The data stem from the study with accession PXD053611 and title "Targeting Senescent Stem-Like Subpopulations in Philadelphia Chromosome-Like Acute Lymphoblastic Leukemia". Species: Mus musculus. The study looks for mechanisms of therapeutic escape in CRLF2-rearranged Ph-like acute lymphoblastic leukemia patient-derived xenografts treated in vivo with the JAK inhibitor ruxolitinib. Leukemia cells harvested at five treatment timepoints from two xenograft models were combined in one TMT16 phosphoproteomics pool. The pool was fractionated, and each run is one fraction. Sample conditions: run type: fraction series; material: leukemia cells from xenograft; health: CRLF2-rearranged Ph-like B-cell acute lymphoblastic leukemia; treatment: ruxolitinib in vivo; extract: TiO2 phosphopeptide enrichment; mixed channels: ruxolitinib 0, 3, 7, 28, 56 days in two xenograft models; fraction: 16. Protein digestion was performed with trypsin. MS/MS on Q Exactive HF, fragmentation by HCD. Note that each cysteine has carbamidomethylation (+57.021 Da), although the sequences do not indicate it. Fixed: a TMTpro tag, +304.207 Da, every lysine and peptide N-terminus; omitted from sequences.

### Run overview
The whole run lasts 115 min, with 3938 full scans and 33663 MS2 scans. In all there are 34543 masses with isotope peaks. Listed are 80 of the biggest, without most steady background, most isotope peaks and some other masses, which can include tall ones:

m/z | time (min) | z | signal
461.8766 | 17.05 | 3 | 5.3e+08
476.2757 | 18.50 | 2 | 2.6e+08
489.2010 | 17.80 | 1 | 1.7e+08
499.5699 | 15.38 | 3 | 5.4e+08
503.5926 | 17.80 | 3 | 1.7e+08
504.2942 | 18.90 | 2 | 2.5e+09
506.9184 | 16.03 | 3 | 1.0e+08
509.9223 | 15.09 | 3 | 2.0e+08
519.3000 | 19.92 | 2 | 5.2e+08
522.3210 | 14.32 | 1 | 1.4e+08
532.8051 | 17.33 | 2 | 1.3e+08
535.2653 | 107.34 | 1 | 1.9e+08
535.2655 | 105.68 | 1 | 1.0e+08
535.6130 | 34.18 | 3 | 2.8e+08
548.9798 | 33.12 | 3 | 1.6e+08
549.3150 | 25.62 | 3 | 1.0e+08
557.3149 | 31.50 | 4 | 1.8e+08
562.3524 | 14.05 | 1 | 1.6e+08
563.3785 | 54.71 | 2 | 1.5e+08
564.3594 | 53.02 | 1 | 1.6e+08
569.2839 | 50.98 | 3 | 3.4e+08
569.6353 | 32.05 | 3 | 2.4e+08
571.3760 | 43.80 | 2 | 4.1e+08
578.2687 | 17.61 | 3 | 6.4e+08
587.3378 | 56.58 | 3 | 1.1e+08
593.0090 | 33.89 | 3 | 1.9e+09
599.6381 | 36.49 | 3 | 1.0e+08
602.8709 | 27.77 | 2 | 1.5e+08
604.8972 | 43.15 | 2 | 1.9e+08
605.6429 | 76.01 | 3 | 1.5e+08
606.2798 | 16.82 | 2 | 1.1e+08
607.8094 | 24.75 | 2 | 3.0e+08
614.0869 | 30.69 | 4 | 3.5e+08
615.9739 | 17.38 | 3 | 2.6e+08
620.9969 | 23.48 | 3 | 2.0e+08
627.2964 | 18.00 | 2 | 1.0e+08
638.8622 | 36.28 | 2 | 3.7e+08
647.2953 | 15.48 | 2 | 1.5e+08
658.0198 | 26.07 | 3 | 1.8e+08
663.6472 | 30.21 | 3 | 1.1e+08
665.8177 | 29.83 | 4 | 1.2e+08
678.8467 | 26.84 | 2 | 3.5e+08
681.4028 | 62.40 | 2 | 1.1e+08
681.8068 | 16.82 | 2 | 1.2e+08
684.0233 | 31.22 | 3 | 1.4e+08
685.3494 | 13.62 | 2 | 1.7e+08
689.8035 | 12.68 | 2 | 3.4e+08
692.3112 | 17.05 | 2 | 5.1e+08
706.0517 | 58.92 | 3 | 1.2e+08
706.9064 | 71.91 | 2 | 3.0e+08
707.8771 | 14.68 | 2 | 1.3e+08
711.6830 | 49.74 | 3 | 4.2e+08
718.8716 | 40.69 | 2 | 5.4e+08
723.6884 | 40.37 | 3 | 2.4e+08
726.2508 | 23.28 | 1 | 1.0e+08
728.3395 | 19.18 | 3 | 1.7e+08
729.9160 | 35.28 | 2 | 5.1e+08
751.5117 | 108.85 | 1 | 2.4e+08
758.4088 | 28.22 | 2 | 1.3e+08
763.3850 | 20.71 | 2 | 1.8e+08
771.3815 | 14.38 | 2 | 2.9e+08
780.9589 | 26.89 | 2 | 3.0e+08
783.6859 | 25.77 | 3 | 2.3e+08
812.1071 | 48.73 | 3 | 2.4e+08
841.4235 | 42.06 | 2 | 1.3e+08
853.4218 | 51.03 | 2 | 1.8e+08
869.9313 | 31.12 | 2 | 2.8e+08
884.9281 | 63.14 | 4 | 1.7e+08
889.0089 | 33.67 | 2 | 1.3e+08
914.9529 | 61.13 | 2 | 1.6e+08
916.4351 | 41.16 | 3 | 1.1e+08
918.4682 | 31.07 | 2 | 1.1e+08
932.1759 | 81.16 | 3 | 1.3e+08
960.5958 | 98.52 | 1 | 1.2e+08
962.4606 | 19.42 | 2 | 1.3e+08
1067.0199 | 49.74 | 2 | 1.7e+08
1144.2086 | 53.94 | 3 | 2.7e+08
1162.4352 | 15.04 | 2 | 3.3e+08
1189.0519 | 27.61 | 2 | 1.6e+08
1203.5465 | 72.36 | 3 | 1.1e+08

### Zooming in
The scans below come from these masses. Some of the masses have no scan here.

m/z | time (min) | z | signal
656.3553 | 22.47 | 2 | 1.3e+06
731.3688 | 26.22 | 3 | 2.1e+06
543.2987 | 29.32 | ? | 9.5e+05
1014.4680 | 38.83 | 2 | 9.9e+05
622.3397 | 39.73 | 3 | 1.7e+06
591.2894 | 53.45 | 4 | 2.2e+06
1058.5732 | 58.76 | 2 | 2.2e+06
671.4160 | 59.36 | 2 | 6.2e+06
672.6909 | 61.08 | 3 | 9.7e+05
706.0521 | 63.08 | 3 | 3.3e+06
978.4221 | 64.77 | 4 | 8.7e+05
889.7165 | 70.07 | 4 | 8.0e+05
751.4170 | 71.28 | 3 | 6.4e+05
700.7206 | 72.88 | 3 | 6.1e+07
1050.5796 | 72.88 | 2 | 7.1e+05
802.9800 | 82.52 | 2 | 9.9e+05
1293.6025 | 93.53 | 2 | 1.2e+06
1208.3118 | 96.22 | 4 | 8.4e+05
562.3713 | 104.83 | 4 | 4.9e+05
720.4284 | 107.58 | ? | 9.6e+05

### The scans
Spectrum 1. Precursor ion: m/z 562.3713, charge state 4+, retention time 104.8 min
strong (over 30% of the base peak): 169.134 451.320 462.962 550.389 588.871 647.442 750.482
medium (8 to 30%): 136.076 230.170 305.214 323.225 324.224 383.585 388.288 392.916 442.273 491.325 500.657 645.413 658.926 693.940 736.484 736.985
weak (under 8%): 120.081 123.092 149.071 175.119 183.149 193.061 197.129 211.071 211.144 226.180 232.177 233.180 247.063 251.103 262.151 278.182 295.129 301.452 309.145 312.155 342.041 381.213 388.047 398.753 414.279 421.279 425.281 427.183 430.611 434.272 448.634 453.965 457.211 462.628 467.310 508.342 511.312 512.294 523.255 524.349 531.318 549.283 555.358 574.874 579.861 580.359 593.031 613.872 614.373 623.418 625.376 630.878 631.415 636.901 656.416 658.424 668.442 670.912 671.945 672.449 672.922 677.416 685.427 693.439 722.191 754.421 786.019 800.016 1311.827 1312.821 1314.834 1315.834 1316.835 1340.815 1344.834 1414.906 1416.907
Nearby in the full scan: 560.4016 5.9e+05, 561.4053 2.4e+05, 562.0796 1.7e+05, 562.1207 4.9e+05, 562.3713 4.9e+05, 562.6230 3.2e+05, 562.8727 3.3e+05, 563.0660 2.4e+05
Labelled peaks: 451.320 -> y1 | 550.389 -> y2 | 647.442 -> y3 | 324.224 -> y3^2 | 524.349 -> b4^2 | 588.871 -> b5^2 | 392.916 -> b5^3 | 645.413 -> b6^2 | 430.611 -> b6^3 | 693.940 -> b7^2 | 462.962 -> b7^3 | 750.482 -> b8^2 | 500.657 -> b8^3 | 800.016 -> b9^2 | 467.310 -> b3-NH3^2 | 579.861 -> b5-H2O^2 | 580.359 -> b5-NH3^2 | 636.901 -> b6-NH3^2 | 685.427 -> b7-NH3^2 | 169.134 -> internal VP-CO | 183.149 -> internal LP-CO | 197.129 -> internal VP | 211.144 -> internal LP | 305.214 -> cleaved tag
Call: RKGPELPLVPVK isolated at M+1 [firm, 99%]

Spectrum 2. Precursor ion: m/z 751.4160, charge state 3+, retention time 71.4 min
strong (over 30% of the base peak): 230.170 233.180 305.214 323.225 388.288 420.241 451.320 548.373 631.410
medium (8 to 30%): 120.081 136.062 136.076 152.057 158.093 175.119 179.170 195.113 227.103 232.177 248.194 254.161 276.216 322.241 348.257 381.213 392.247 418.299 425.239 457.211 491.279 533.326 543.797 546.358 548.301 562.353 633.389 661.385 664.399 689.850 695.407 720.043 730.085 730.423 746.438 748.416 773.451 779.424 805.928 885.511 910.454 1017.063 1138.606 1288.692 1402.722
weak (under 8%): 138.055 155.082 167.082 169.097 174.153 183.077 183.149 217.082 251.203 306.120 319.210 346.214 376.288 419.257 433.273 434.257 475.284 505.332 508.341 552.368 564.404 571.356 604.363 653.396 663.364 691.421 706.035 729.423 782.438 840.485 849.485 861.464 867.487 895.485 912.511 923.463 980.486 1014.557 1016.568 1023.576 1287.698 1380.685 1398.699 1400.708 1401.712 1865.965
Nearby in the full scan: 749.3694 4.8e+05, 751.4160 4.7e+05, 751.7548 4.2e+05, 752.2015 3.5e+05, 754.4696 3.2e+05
Labelled peaks: 451.320 -> y1 | 548.373 -> y2 | 695.407 -> y3 | 420.241 -> b1 | 491.279 -> b2 | 548.301 -> b3 | 661.385 -> b4 | 748.416 -> b5 | 895.485 -> b6 | 664.399 -> b7^2 | 779.424 -> b9^2 | 631.410 -> y3-CH4SO | 746.438 -> y4-CH4SO | 861.464 -> y5-CH4SO | 392.247 -> a1 | 633.389 -> a4 | 867.487 -> a6 | 730.085 -> precursor-CH4SO^3 | 663.364 -> internal KDD | 782.438 -> internal SFKD | 120.081 -> Imm-F | 305.214 -> cleaved tag | 730.423 -> precursor-CH4SO^3 M+1
Call: DAGLSFKDDM[Oxidation]PK [firm, 99%]

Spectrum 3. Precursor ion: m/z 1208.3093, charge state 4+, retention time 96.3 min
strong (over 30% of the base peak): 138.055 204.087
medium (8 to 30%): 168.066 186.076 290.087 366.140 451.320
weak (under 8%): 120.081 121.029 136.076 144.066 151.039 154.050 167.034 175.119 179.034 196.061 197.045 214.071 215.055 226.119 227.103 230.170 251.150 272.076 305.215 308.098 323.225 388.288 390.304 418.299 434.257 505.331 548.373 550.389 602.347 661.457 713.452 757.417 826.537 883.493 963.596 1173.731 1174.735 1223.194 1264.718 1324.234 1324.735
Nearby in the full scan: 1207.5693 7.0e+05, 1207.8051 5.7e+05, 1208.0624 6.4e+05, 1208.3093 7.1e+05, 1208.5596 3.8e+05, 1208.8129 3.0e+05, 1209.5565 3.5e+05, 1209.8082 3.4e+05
Labelled peaks: none
Call: unknown

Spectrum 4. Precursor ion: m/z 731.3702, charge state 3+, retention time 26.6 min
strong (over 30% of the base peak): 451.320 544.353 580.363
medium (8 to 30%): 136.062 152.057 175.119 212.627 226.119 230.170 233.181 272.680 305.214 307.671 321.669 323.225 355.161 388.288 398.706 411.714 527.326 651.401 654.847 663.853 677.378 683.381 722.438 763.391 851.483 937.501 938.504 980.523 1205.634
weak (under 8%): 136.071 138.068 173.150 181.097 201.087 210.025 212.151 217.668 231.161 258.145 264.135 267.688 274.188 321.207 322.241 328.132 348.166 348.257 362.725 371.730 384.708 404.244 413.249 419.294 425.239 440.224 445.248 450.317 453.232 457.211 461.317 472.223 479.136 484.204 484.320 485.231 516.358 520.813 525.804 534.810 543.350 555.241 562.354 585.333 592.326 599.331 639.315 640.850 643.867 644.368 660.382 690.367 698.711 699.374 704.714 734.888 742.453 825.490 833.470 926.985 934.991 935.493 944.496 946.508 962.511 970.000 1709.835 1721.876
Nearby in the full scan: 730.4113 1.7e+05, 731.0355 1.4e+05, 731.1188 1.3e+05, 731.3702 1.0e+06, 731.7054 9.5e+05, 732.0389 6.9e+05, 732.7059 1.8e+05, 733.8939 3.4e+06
Labelled peaks: 451.320 -> y1 | 580.363 -> y2 | 651.401 -> y3 | 722.438 -> y4 | 851.483 -> y5 | 980.523 -> y6 | 1205.634 -> y8 | 461.317 -> b1 | 231.161 -> b1^2 | 321.669 -> b2^2 | 562.354 -> y2-H2O | 833.470 -> y5-H2O | 962.511 -> y6-H2O | 544.353 -> b2-H3PO4 | 272.680 -> b2-H3PO4^2 | 321.207 -> b3-H3PO4^2 | 742.453 -> b4-H3PO4 | 371.730 -> b4-H3PO4^2 | 411.714 -> b4-H2O^2 | 445.248 -> b5-H3PO4^2 | 485.231 -> b5-H2O^2 | 698.711 -> precursor-H3PO4^3 | 201.087 -> internal EA | 226.119 -> internal PQ | 355.161 -> internal PQE | 484.204 -> internal PQEE | 555.241 -> internal PQEEA | 305.214 -> cleaved tag
Call: RT[Phospho]PTM[Oxidation]PQEEAAEK [firm, 99%]

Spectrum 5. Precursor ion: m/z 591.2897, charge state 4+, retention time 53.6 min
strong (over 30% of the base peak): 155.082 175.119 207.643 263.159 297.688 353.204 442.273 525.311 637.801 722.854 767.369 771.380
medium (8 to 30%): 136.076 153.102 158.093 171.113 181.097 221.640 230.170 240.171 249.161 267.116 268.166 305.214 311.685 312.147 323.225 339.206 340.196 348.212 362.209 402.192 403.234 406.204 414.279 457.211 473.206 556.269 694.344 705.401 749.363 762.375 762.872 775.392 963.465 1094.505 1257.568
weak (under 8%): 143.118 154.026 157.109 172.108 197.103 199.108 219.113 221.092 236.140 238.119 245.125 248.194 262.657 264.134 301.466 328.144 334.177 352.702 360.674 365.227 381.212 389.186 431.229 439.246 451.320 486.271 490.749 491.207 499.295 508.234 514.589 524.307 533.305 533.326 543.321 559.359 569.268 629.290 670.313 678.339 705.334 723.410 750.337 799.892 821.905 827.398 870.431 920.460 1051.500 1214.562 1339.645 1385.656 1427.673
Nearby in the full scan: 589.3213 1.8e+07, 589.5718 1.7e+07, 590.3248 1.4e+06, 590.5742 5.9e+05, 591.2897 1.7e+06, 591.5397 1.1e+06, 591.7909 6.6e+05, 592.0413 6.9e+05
Labelled peaks: 175.119 -> y1 | 406.204 -> y4 | 569.268 -> y5 | 670.313 -> y6 | 767.369 -> y7 | 490.749 -> y9^2 | 556.269 -> y10^2 | 637.801 -> y11^2 | 694.344 -> y12^2 | 722.854 -> y13^2 | 771.380 -> y14^2 | 514.589 -> y14^3 | 821.905 -> y15^2 | 870.431 -> y16^2 | 442.273 -> b1 | 221.640 -> b1^2 | 312.147 -> b2^2 | 360.674 -> b3^2 | 1094.505 -> b17^2 | 157.109 -> y1-H2O | 158.093 -> y1-NH3 | 245.125 -> y2-NH3 | 749.363 -> y7-H2O | 750.337 -> y7-NH3 | 963.465 -> y9-NH3 | 1257.568 -> y11-NH3 | 629.290 -> y11-NH3^2 | 1427.673 -> y13-NH3 | 762.375 -> y14-H2O^2 | 762.872 -> y14-NH3^2 | 525.311 -> b2-H3PO4 | 263.159 -> b2-H3PO4^2 | 311.685 -> b3-H3PO4^2 | 723.410 -> b4-H3PO4 | 362.209 -> b4-H3PO4^2 | 402.192 -> b4-H2O^2 | 439.246 -> b6-H3PO4^2 | 414.279 -> a1 | 143.118 -> internal GI-CO | 155.082 -> internal PG | 171.113 -> internal GI | 181.097 -> internal PT-H2O | 199.108 -> internal PT | 221.092 -> internal YG | 268.166 -> internal PGI | 334.177 -> internal GIY | 431.229 -> internal PGIY | 508.234 -> internal YMGR | 136.076 -> Imm-Y | 305.214 -> cleaved tag
Call: HT[Phospho]PTPGIYMGRPTYGSSR [firm, 99%]

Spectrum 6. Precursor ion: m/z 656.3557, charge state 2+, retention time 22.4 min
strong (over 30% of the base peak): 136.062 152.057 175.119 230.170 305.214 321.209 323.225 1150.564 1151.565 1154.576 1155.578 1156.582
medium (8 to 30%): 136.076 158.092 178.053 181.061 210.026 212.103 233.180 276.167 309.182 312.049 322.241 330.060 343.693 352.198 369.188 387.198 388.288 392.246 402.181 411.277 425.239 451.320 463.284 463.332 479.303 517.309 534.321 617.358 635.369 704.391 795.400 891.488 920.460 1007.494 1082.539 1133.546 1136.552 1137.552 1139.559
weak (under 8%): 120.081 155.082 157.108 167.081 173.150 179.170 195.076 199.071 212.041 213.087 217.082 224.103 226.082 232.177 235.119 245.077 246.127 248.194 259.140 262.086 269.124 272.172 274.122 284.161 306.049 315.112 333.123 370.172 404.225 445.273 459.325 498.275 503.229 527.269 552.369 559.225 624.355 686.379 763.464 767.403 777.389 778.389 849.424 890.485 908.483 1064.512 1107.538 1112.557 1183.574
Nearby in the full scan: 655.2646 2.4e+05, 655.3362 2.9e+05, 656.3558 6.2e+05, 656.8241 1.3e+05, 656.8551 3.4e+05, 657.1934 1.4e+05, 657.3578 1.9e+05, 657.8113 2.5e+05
Labelled peaks: 175.119 -> y1 | 276.167 -> y2 | 404.225 -> y3 | 517.309 -> y4 | 778.389 -> y6 | 849.424 -> y7 | 920.460 -> y8 | 392.246 -> b1 | 463.284 -> b2 | 534.321 -> b3 | 635.369 -> b4 | 795.400 -> b5 | 908.483 -> b6 | 157.108 -> y1-H2O | 158.092 -> y1-NH3 | 259.140 -> y2-NH3 | 387.198 -> y3-NH3 | 445.273 -> b2-H2O | 617.358 -> b4-H2O | 777.389 -> b5-H2O | 767.403 -> a5 | 305.214 -> cleaved tag
Call: SAATCLQTR [firm, 99%]

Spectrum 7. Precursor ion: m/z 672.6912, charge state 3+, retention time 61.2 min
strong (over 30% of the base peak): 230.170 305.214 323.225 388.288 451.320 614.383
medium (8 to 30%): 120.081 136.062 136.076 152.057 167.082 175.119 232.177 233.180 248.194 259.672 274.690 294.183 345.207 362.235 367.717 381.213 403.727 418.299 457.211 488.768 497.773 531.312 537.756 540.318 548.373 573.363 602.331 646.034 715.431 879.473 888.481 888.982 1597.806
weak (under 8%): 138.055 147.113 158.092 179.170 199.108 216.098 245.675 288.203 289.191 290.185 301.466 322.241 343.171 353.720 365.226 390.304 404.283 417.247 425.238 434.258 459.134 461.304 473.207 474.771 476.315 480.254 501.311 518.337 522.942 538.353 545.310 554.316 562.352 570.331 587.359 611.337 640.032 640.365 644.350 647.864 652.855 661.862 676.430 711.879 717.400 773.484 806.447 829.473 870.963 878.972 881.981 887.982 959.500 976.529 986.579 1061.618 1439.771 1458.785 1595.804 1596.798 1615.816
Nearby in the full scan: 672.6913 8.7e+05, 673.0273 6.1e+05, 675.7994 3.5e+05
Labelled peaks: none
Call: no reliable match

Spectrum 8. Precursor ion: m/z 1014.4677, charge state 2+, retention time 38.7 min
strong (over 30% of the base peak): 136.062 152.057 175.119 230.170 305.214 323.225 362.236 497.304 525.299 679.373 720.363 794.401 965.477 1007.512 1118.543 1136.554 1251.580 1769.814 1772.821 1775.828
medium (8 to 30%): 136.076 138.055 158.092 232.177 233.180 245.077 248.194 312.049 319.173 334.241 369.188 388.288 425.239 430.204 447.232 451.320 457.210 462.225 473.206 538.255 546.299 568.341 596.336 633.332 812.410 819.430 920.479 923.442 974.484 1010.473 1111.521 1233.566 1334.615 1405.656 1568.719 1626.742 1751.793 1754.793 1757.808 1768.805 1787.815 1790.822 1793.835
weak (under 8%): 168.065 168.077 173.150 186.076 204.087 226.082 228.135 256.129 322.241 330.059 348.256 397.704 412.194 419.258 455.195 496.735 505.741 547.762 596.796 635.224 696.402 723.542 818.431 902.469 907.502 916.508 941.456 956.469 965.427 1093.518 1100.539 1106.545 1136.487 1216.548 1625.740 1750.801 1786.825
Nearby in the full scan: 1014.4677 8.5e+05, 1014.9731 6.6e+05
Labelled peaks: 175.119 -> y1 | 319.173 -> y3 | 447.232 -> y4 | 546.299 -> y5 | 633.332 -> y6 | 720.363 -> y7 | 819.430 -> y8 | 920.479 -> y9 | 1007.512 -> y10 | 1136.554 -> y11 | 1251.580 -> y12 | 362.236 -> b1 | 525.299 -> b2 | 596.336 -> b3 | 158.092 -> y1-NH3 | 430.204 -> y4-NH3 | 902.469 -> y9-H2O | 1118.543 -> y11-H2O | 1233.566 -> y12-H2O | 1334.615 -> y13-H3PO4 | 1405.656 -> y14-H3PO4 | 1568.719 -> y15-H3PO4 | 679.373 -> b4-H3PO4 | 794.401 -> b5-H3PO4 | 923.442 -> b6-H3PO4 | 1010.473 -> b7-H3PO4 | 1111.521 -> b8-H3PO4 | 334.241 -> a1 | 497.304 -> a2 | 568.341 -> a3 | 965.477 -> precursor-H3PO4^2 | 228.135 -> internal VQ | 245.077 -> internal DE | 136.076 -> Imm-Y | 305.214 -> cleaved tag
Call: GYAT[Phospho]DESTVSSVQGSR [firm, 99%]

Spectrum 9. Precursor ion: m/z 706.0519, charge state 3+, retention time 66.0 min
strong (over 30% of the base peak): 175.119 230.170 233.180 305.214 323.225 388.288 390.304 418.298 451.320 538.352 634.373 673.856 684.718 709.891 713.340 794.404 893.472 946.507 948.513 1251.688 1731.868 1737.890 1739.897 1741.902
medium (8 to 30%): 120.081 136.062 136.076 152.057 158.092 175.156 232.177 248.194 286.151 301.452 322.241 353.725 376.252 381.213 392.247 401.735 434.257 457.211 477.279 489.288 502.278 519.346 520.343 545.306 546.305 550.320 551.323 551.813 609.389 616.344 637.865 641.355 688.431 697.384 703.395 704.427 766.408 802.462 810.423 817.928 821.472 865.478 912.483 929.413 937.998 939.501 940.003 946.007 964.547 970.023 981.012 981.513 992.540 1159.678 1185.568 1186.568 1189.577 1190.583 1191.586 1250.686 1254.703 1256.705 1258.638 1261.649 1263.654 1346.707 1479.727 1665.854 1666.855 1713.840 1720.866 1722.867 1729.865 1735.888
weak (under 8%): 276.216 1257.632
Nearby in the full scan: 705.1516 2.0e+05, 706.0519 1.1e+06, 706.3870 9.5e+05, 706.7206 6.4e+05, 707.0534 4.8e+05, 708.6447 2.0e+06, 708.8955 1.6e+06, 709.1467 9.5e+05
Labelled peaks: 451.320 -> y1 | 538.352 -> y2 | 609.389 -> y3 | 353.725 -> y4^2 | 821.472 -> y5 | 489.288 -> y6^2 | 418.298 -> b1 | 519.346 -> b2 | 634.373 -> b3 | 794.404 -> b4 | 893.472 -> b5 | 992.540 -> b6 | 520.343 -> y2-H2O | 688.431 -> y4-H2O | 1159.678 -> y8-CH4SO | 1346.707 -> b9-CH4SO | 390.304 -> a1 | 766.408 -> a4 | 865.478 -> a5 | 964.547 -> a6 | 684.718 -> precursor-CH4SO^3 | 502.278 -> internal VVM[Oxidation]R | 305.214 -> cleaved tag
Call: LTDCVVM[Oxidation]RDPASK [firm, 99%]

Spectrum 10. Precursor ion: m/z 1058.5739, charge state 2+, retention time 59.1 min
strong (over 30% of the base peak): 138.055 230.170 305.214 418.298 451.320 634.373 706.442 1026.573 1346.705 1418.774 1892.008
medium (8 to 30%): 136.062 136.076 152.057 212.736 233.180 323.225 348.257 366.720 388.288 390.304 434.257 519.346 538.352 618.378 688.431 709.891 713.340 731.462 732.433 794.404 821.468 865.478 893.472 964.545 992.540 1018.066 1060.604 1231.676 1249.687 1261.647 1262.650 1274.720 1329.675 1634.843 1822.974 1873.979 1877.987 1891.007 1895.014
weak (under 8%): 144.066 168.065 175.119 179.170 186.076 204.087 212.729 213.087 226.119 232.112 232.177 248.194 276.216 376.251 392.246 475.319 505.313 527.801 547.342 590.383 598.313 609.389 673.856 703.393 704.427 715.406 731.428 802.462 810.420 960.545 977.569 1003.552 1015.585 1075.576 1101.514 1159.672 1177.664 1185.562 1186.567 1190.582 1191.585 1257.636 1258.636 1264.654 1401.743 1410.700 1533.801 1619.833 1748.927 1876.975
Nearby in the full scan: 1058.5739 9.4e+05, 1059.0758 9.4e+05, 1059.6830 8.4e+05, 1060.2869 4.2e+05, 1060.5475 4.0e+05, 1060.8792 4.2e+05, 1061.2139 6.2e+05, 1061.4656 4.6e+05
Same neutral mass as scan 9, at another charge, but 7 min earlier. Shared peaks include that scan's b3, b4, b5, b6, y1, y2, y3 and y5.
Labelled peaks: 451.320 -> y1 | 538.352 -> y2 | 609.389 -> y3 | 706.442 -> y4 | 821.468 -> y5 | 977.569 -> y6 | 418.298 -> b1 | 519.346 -> b2 | 634.373 -> b3 | 794.404 -> b4 | 893.472 -> b5 | 992.540 -> b6 | 1410.700 -> b9 | 688.431 -> y4-H2O | 960.545 -> y6-NH3 | 1060.604 -> y7-CH4SO | 1159.672 -> y8-CH4SO | 1418.774 -> y10-CH4SO | 1533.801 -> y11-CH4SO | 1634.843 -> y12-CH4SO | 1075.576 -> b7-CH4SO | 1231.676 -> b8-CH4SO | 1346.705 -> b9-CH4SO | 390.304 -> a1 | 865.478 -> a5 | 964.545 -> a6 | 1026.573 -> precursor-CH4SO^2 | 305.214 -> cleaved tag
Call: LTDCVVM[Oxidation]RDPASK [firm, 99%]

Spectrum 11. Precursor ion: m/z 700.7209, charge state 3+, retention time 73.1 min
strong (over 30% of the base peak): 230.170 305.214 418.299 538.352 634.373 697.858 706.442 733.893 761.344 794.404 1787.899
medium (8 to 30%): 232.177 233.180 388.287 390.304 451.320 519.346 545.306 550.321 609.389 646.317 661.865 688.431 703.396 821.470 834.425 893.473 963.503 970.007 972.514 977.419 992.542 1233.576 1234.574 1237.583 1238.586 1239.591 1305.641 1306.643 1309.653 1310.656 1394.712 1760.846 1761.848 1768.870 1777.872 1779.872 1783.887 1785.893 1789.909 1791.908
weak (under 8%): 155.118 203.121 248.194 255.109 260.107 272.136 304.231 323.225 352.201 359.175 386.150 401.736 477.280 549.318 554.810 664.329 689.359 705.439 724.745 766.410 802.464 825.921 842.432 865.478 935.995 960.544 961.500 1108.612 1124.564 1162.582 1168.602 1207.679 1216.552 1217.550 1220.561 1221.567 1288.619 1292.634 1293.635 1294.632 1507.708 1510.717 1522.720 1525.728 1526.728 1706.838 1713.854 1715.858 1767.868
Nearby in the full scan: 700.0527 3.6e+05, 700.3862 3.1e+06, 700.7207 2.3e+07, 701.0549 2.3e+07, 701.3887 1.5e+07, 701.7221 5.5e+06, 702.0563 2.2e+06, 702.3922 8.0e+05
Relative to scan 10, the neutral mass is about 15.99 Da lighter. The peaks in common include scan 10's b4, b5, b6, y1, y2, y3, y4 and y5. Shifted by that mass: scan 10's b9 to 1394.712.
Labelled peaks: 451.320 -> y1 | 538.352 -> y2 | 609.389 -> y3 | 706.442 -> y4 | 821.470 -> y5 | 1108.612 -> y7 | 554.810 -> y7^2 | 1207.679 -> y8 | 733.893 -> y10^2 | 418.299 -> b1 | 519.346 -> b2 | 634.373 -> b3 | 794.404 -> b4 | 893.473 -> b5 | 992.542 -> b6 | 1394.712 -> b9 | 697.858 -> b9^2 | 688.431 -> y4-H2O | 960.544 -> y6-NH3 | 390.304 -> a1 | 766.410 -> a4 | 865.478 -> a5 | 359.175 -> internal CVV | 305.214 -> cleaved tag
Call: LTDCVVMRDPASK [firm, 99%]

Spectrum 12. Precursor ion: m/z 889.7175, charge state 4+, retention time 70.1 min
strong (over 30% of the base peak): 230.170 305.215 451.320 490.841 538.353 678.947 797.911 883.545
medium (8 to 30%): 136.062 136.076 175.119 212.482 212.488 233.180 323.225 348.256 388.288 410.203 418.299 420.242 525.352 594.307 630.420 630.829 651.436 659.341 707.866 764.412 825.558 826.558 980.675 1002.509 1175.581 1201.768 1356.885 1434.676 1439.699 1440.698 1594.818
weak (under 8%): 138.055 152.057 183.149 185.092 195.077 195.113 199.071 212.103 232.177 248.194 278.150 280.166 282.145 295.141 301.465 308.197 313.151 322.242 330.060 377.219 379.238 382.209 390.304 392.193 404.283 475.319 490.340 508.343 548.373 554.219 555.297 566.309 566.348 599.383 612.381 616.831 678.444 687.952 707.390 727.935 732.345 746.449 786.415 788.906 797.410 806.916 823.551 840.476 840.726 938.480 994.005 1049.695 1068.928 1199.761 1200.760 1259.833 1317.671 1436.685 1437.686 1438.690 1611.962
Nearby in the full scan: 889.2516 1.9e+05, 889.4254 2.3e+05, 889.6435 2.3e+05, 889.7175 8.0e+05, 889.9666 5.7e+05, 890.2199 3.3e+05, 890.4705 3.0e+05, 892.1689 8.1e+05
Labelled peaks: 451.320 -> y1 | 980.675 -> y3 | 490.841 -> y3^2 | 727.935 -> y7^2 | 420.242 -> b1 | 594.307 -> b3 | 707.390 -> b4 | 764.412 -> b5 | 566.309 -> b9^2 | 630.829 -> b10^2 | 1317.671 -> b11 | 659.341 -> b11^2 | 707.866 -> b12^2 | 1049.695 -> y4-H3PO4 | 525.352 -> y4-H3PO4^2 | 1259.833 -> y6-H3PO4 | 630.420 -> y6-H3PO4^2 | 1356.885 -> y7-H3PO4 | 678.947 -> y7-H3PO4^2 | 883.545 -> y11-H3PO4^2 | 1594.818 -> b14-H3PO4 | 797.911 -> b14-H3PO4^2 | 938.480 -> b17-H3PO4^2 | 1002.509 -> b18-H3PO4^2 | 185.092 -> internal PS | 195.113 -> internal PP | 212.103 -> internal GPG | 282.145 -> internal PPS | 295.141 -> internal PSQ-H2O | 308.197 -> internal PPL | 313.151 -> internal PSQ | 410.203 -> internal PPSQ | 305.215 -> cleaved tag
Call: DSSLGPGRGEGPPT[Phospho]PPSQPPLS[Phospho]PKK [firm, 98%]

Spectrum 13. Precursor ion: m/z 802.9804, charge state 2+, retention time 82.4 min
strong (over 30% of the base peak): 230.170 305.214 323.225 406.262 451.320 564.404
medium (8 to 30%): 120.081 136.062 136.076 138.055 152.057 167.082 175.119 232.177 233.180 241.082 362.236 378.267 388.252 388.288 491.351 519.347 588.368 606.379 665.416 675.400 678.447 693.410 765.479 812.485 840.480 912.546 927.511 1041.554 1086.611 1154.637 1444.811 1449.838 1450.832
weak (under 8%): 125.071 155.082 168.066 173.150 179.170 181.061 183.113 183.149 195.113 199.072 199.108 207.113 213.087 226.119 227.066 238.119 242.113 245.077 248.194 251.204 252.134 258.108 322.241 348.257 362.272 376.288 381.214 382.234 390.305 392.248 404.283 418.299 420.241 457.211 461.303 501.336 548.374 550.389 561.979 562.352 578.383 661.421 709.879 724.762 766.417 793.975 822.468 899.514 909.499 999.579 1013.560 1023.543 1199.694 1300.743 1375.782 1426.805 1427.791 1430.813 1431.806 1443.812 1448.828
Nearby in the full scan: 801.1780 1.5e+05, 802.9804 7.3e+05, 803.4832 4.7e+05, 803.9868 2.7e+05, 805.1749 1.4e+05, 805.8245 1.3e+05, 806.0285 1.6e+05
Labelled peaks: 451.320 -> y1 | 564.404 -> y2 | 678.447 -> y3 | 765.479 -> y4 | 912.546 -> y5 | 999.579 -> y6 | 1086.611 -> y7 | 1199.694 -> y8 | 406.262 -> b1 | 519.347 -> b2 | 606.379 -> b3 | 693.410 -> b4 | 840.480 -> b5 | 927.511 -> b6 | 1041.554 -> b7 | 1154.637 -> b8 | 661.421 -> y3-NH3 | 501.336 -> b2-H2O | 588.368 -> b3-H2O | 675.400 -> b4-H2O | 822.468 -> b5-H2O | 909.499 -> b6-H2O | 1023.543 -> b7-H2O | 378.267 -> a1 | 491.351 -> a2 | 578.383 -> a3 | 665.416 -> a4 | 812.485 -> a5 | 899.514 -> a6 | 1013.560 -> a7 | 793.975 -> precursor-H2O^2 | 120.081 -> Imm-F | 305.214 -> cleaved tag
Call: TLSSFSNLK [firm, 99%]

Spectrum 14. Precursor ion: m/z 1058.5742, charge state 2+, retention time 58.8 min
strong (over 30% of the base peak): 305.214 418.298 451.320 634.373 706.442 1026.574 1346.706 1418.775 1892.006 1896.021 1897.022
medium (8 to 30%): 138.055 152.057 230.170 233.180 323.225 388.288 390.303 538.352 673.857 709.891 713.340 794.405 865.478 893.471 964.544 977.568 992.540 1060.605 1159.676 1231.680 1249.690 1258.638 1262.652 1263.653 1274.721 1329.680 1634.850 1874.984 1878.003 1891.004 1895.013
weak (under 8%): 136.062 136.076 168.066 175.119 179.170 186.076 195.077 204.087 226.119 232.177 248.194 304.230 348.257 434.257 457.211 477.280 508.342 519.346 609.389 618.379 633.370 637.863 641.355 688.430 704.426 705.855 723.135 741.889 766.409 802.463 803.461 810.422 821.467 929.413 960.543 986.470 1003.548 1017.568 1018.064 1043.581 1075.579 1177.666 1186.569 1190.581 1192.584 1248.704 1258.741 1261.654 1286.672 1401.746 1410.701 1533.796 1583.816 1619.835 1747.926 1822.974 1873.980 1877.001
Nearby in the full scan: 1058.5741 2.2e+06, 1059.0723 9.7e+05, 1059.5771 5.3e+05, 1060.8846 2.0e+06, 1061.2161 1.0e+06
Same neutral mass as scan 9, at another charge, but 7 min earlier. Recurring here: that scan's b3, b4, b5, b6, y1, y2, y3 and y5.
Labelled peaks: 451.320 -> y1 | 538.352 -> y2 | 609.389 -> y3 | 706.442 -> y4 | 821.467 -> y5 | 977.568 -> y6 | 741.889 -> y10^2 | 418.298 -> b1 | 519.346 -> b2 | 634.373 -> b3 | 794.405 -> b4 | 893.471 -> b5 | 992.540 -> b6 | 1410.701 -> b9 | 705.855 -> b9^2 | 688.430 -> y4-H2O | 803.461 -> y5-H2O | 960.543 -> y6-NH3 | 1060.605 -> y7-CH4SO | 1159.676 -> y8-CH4SO | 1258.741 -> y9-CH4SO | 1418.775 -> y10-CH4SO | 709.891 -> y10-CH4SO^2 | 1533.796 -> y11-CH4SO | 1634.850 -> y12-CH4SO | 1075.579 -> b7-CH4SO | 1231.680 -> b8-CH4SO | 1346.706 -> b9-CH4SO | 390.303 -> a1 | 766.409 -> a4 | 865.478 -> a5 | 964.544 -> a6 | 1026.574 -> precursor-CH4SO^2 | 305.214 -> cleaved tag
Call: LTDCVVM[Oxidation]RDPASK [firm, 99%]

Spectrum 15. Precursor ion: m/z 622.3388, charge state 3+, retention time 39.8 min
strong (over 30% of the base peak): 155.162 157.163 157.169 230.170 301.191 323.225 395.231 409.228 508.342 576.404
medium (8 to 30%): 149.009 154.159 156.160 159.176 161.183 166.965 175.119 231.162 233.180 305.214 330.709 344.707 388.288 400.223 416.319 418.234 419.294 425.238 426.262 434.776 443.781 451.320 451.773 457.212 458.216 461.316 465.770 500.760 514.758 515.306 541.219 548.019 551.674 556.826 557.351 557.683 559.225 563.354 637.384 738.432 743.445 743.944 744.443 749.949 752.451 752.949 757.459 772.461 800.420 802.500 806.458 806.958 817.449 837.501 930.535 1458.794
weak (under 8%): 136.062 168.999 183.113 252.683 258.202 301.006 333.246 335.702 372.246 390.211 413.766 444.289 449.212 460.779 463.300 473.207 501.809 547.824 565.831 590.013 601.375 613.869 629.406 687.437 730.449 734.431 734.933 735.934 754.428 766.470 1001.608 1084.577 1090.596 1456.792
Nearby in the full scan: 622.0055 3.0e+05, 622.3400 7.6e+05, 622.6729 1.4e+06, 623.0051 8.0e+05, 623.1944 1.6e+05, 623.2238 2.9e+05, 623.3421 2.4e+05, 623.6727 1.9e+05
Labelled peaks: 451.320 -> y1 | 508.342 -> y2 | 637.384 -> y3 | 738.432 -> y4 | 837.501 -> y5 | 461.316 -> b1 | 231.162 -> b1^2 | 458.216 -> b5^2 | 514.758 -> b6^2 | 601.375 -> b3-H3PO4 | 301.191 -> b3-H3PO4^2 | 344.707 -> b4-H3PO4^2 | 817.449 -> b5-H3PO4 | 409.228 -> b5-H3PO4^2 | 449.212 -> b5-H2O^2 | 930.535 -> b6-H3PO4 | 465.770 -> b6-H3PO4^2 | 515.306 -> b7-H3PO4^2 | 565.831 -> b8-H3PO4^2 | 305.214 -> cleaved tag
Call: RAS[Phospho]SEIVTEGK [good, 95%]

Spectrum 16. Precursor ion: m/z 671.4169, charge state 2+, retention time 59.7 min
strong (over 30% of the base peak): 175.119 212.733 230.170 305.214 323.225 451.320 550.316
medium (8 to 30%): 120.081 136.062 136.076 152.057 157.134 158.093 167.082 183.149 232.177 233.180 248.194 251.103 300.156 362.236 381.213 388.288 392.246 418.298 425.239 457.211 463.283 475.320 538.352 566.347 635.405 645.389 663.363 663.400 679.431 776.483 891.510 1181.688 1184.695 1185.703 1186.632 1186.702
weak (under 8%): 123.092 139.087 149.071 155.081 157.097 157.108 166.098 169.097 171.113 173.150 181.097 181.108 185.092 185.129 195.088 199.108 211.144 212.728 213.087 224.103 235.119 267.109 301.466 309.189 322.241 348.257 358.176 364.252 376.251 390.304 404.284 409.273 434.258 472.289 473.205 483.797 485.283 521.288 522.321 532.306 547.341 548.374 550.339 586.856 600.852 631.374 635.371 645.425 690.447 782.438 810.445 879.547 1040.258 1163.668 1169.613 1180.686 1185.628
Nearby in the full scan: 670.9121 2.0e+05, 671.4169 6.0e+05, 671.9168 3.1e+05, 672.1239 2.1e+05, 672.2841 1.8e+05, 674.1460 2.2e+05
Labelled peaks: 451.320 -> y1 | 566.347 -> y2 | 679.431 -> y3 | 879.547 -> y5 | 392.246 -> b1 | 463.283 -> b2 | 550.316 -> b3 | 663.400 -> b4 | 776.483 -> b5 | 891.510 -> b6 | 532.306 -> b3-H2O | 645.389 -> b4-H2O | 364.252 -> a1 | 522.321 -> a3 | 635.405 -> a4 | 305.214 -> cleaved tag
Call: SASILDK [good, 95%]

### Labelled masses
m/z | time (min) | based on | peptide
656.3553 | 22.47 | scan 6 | SAATCLQTR
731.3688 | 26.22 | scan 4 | RT[Phospho]PTM[Oxidation]PQEEAAEK
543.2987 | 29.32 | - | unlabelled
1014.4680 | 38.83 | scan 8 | GYAT[Phospho]DESTVSSVQGSR
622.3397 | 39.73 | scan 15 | RAS[Phospho]SEIVTEGK
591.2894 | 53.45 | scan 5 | HT[Phospho]PTPGIYMGRPTYGSSR
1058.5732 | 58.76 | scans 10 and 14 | LTDCVVM[Oxidation]RDPASK
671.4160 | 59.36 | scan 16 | SASILDK
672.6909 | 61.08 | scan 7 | unlabelled
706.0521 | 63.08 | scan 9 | LTDCVVM[Oxidation]RDPASK
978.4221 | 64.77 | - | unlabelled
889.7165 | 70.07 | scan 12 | DSSLGPGRGEGPPT[Phospho]PPSQPPLS[Phospho]PKK
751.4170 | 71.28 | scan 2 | DAGLSFKDDM[Oxidation]PK
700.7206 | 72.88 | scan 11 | LTDCVVMRDPASK
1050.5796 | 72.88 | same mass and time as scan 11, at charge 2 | LTDCVVMRDPASK
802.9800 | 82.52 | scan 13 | TLSSFSNLK
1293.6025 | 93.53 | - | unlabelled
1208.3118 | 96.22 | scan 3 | unlabelled
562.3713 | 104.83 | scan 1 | RKGPELPLVPVK isolated at M+1
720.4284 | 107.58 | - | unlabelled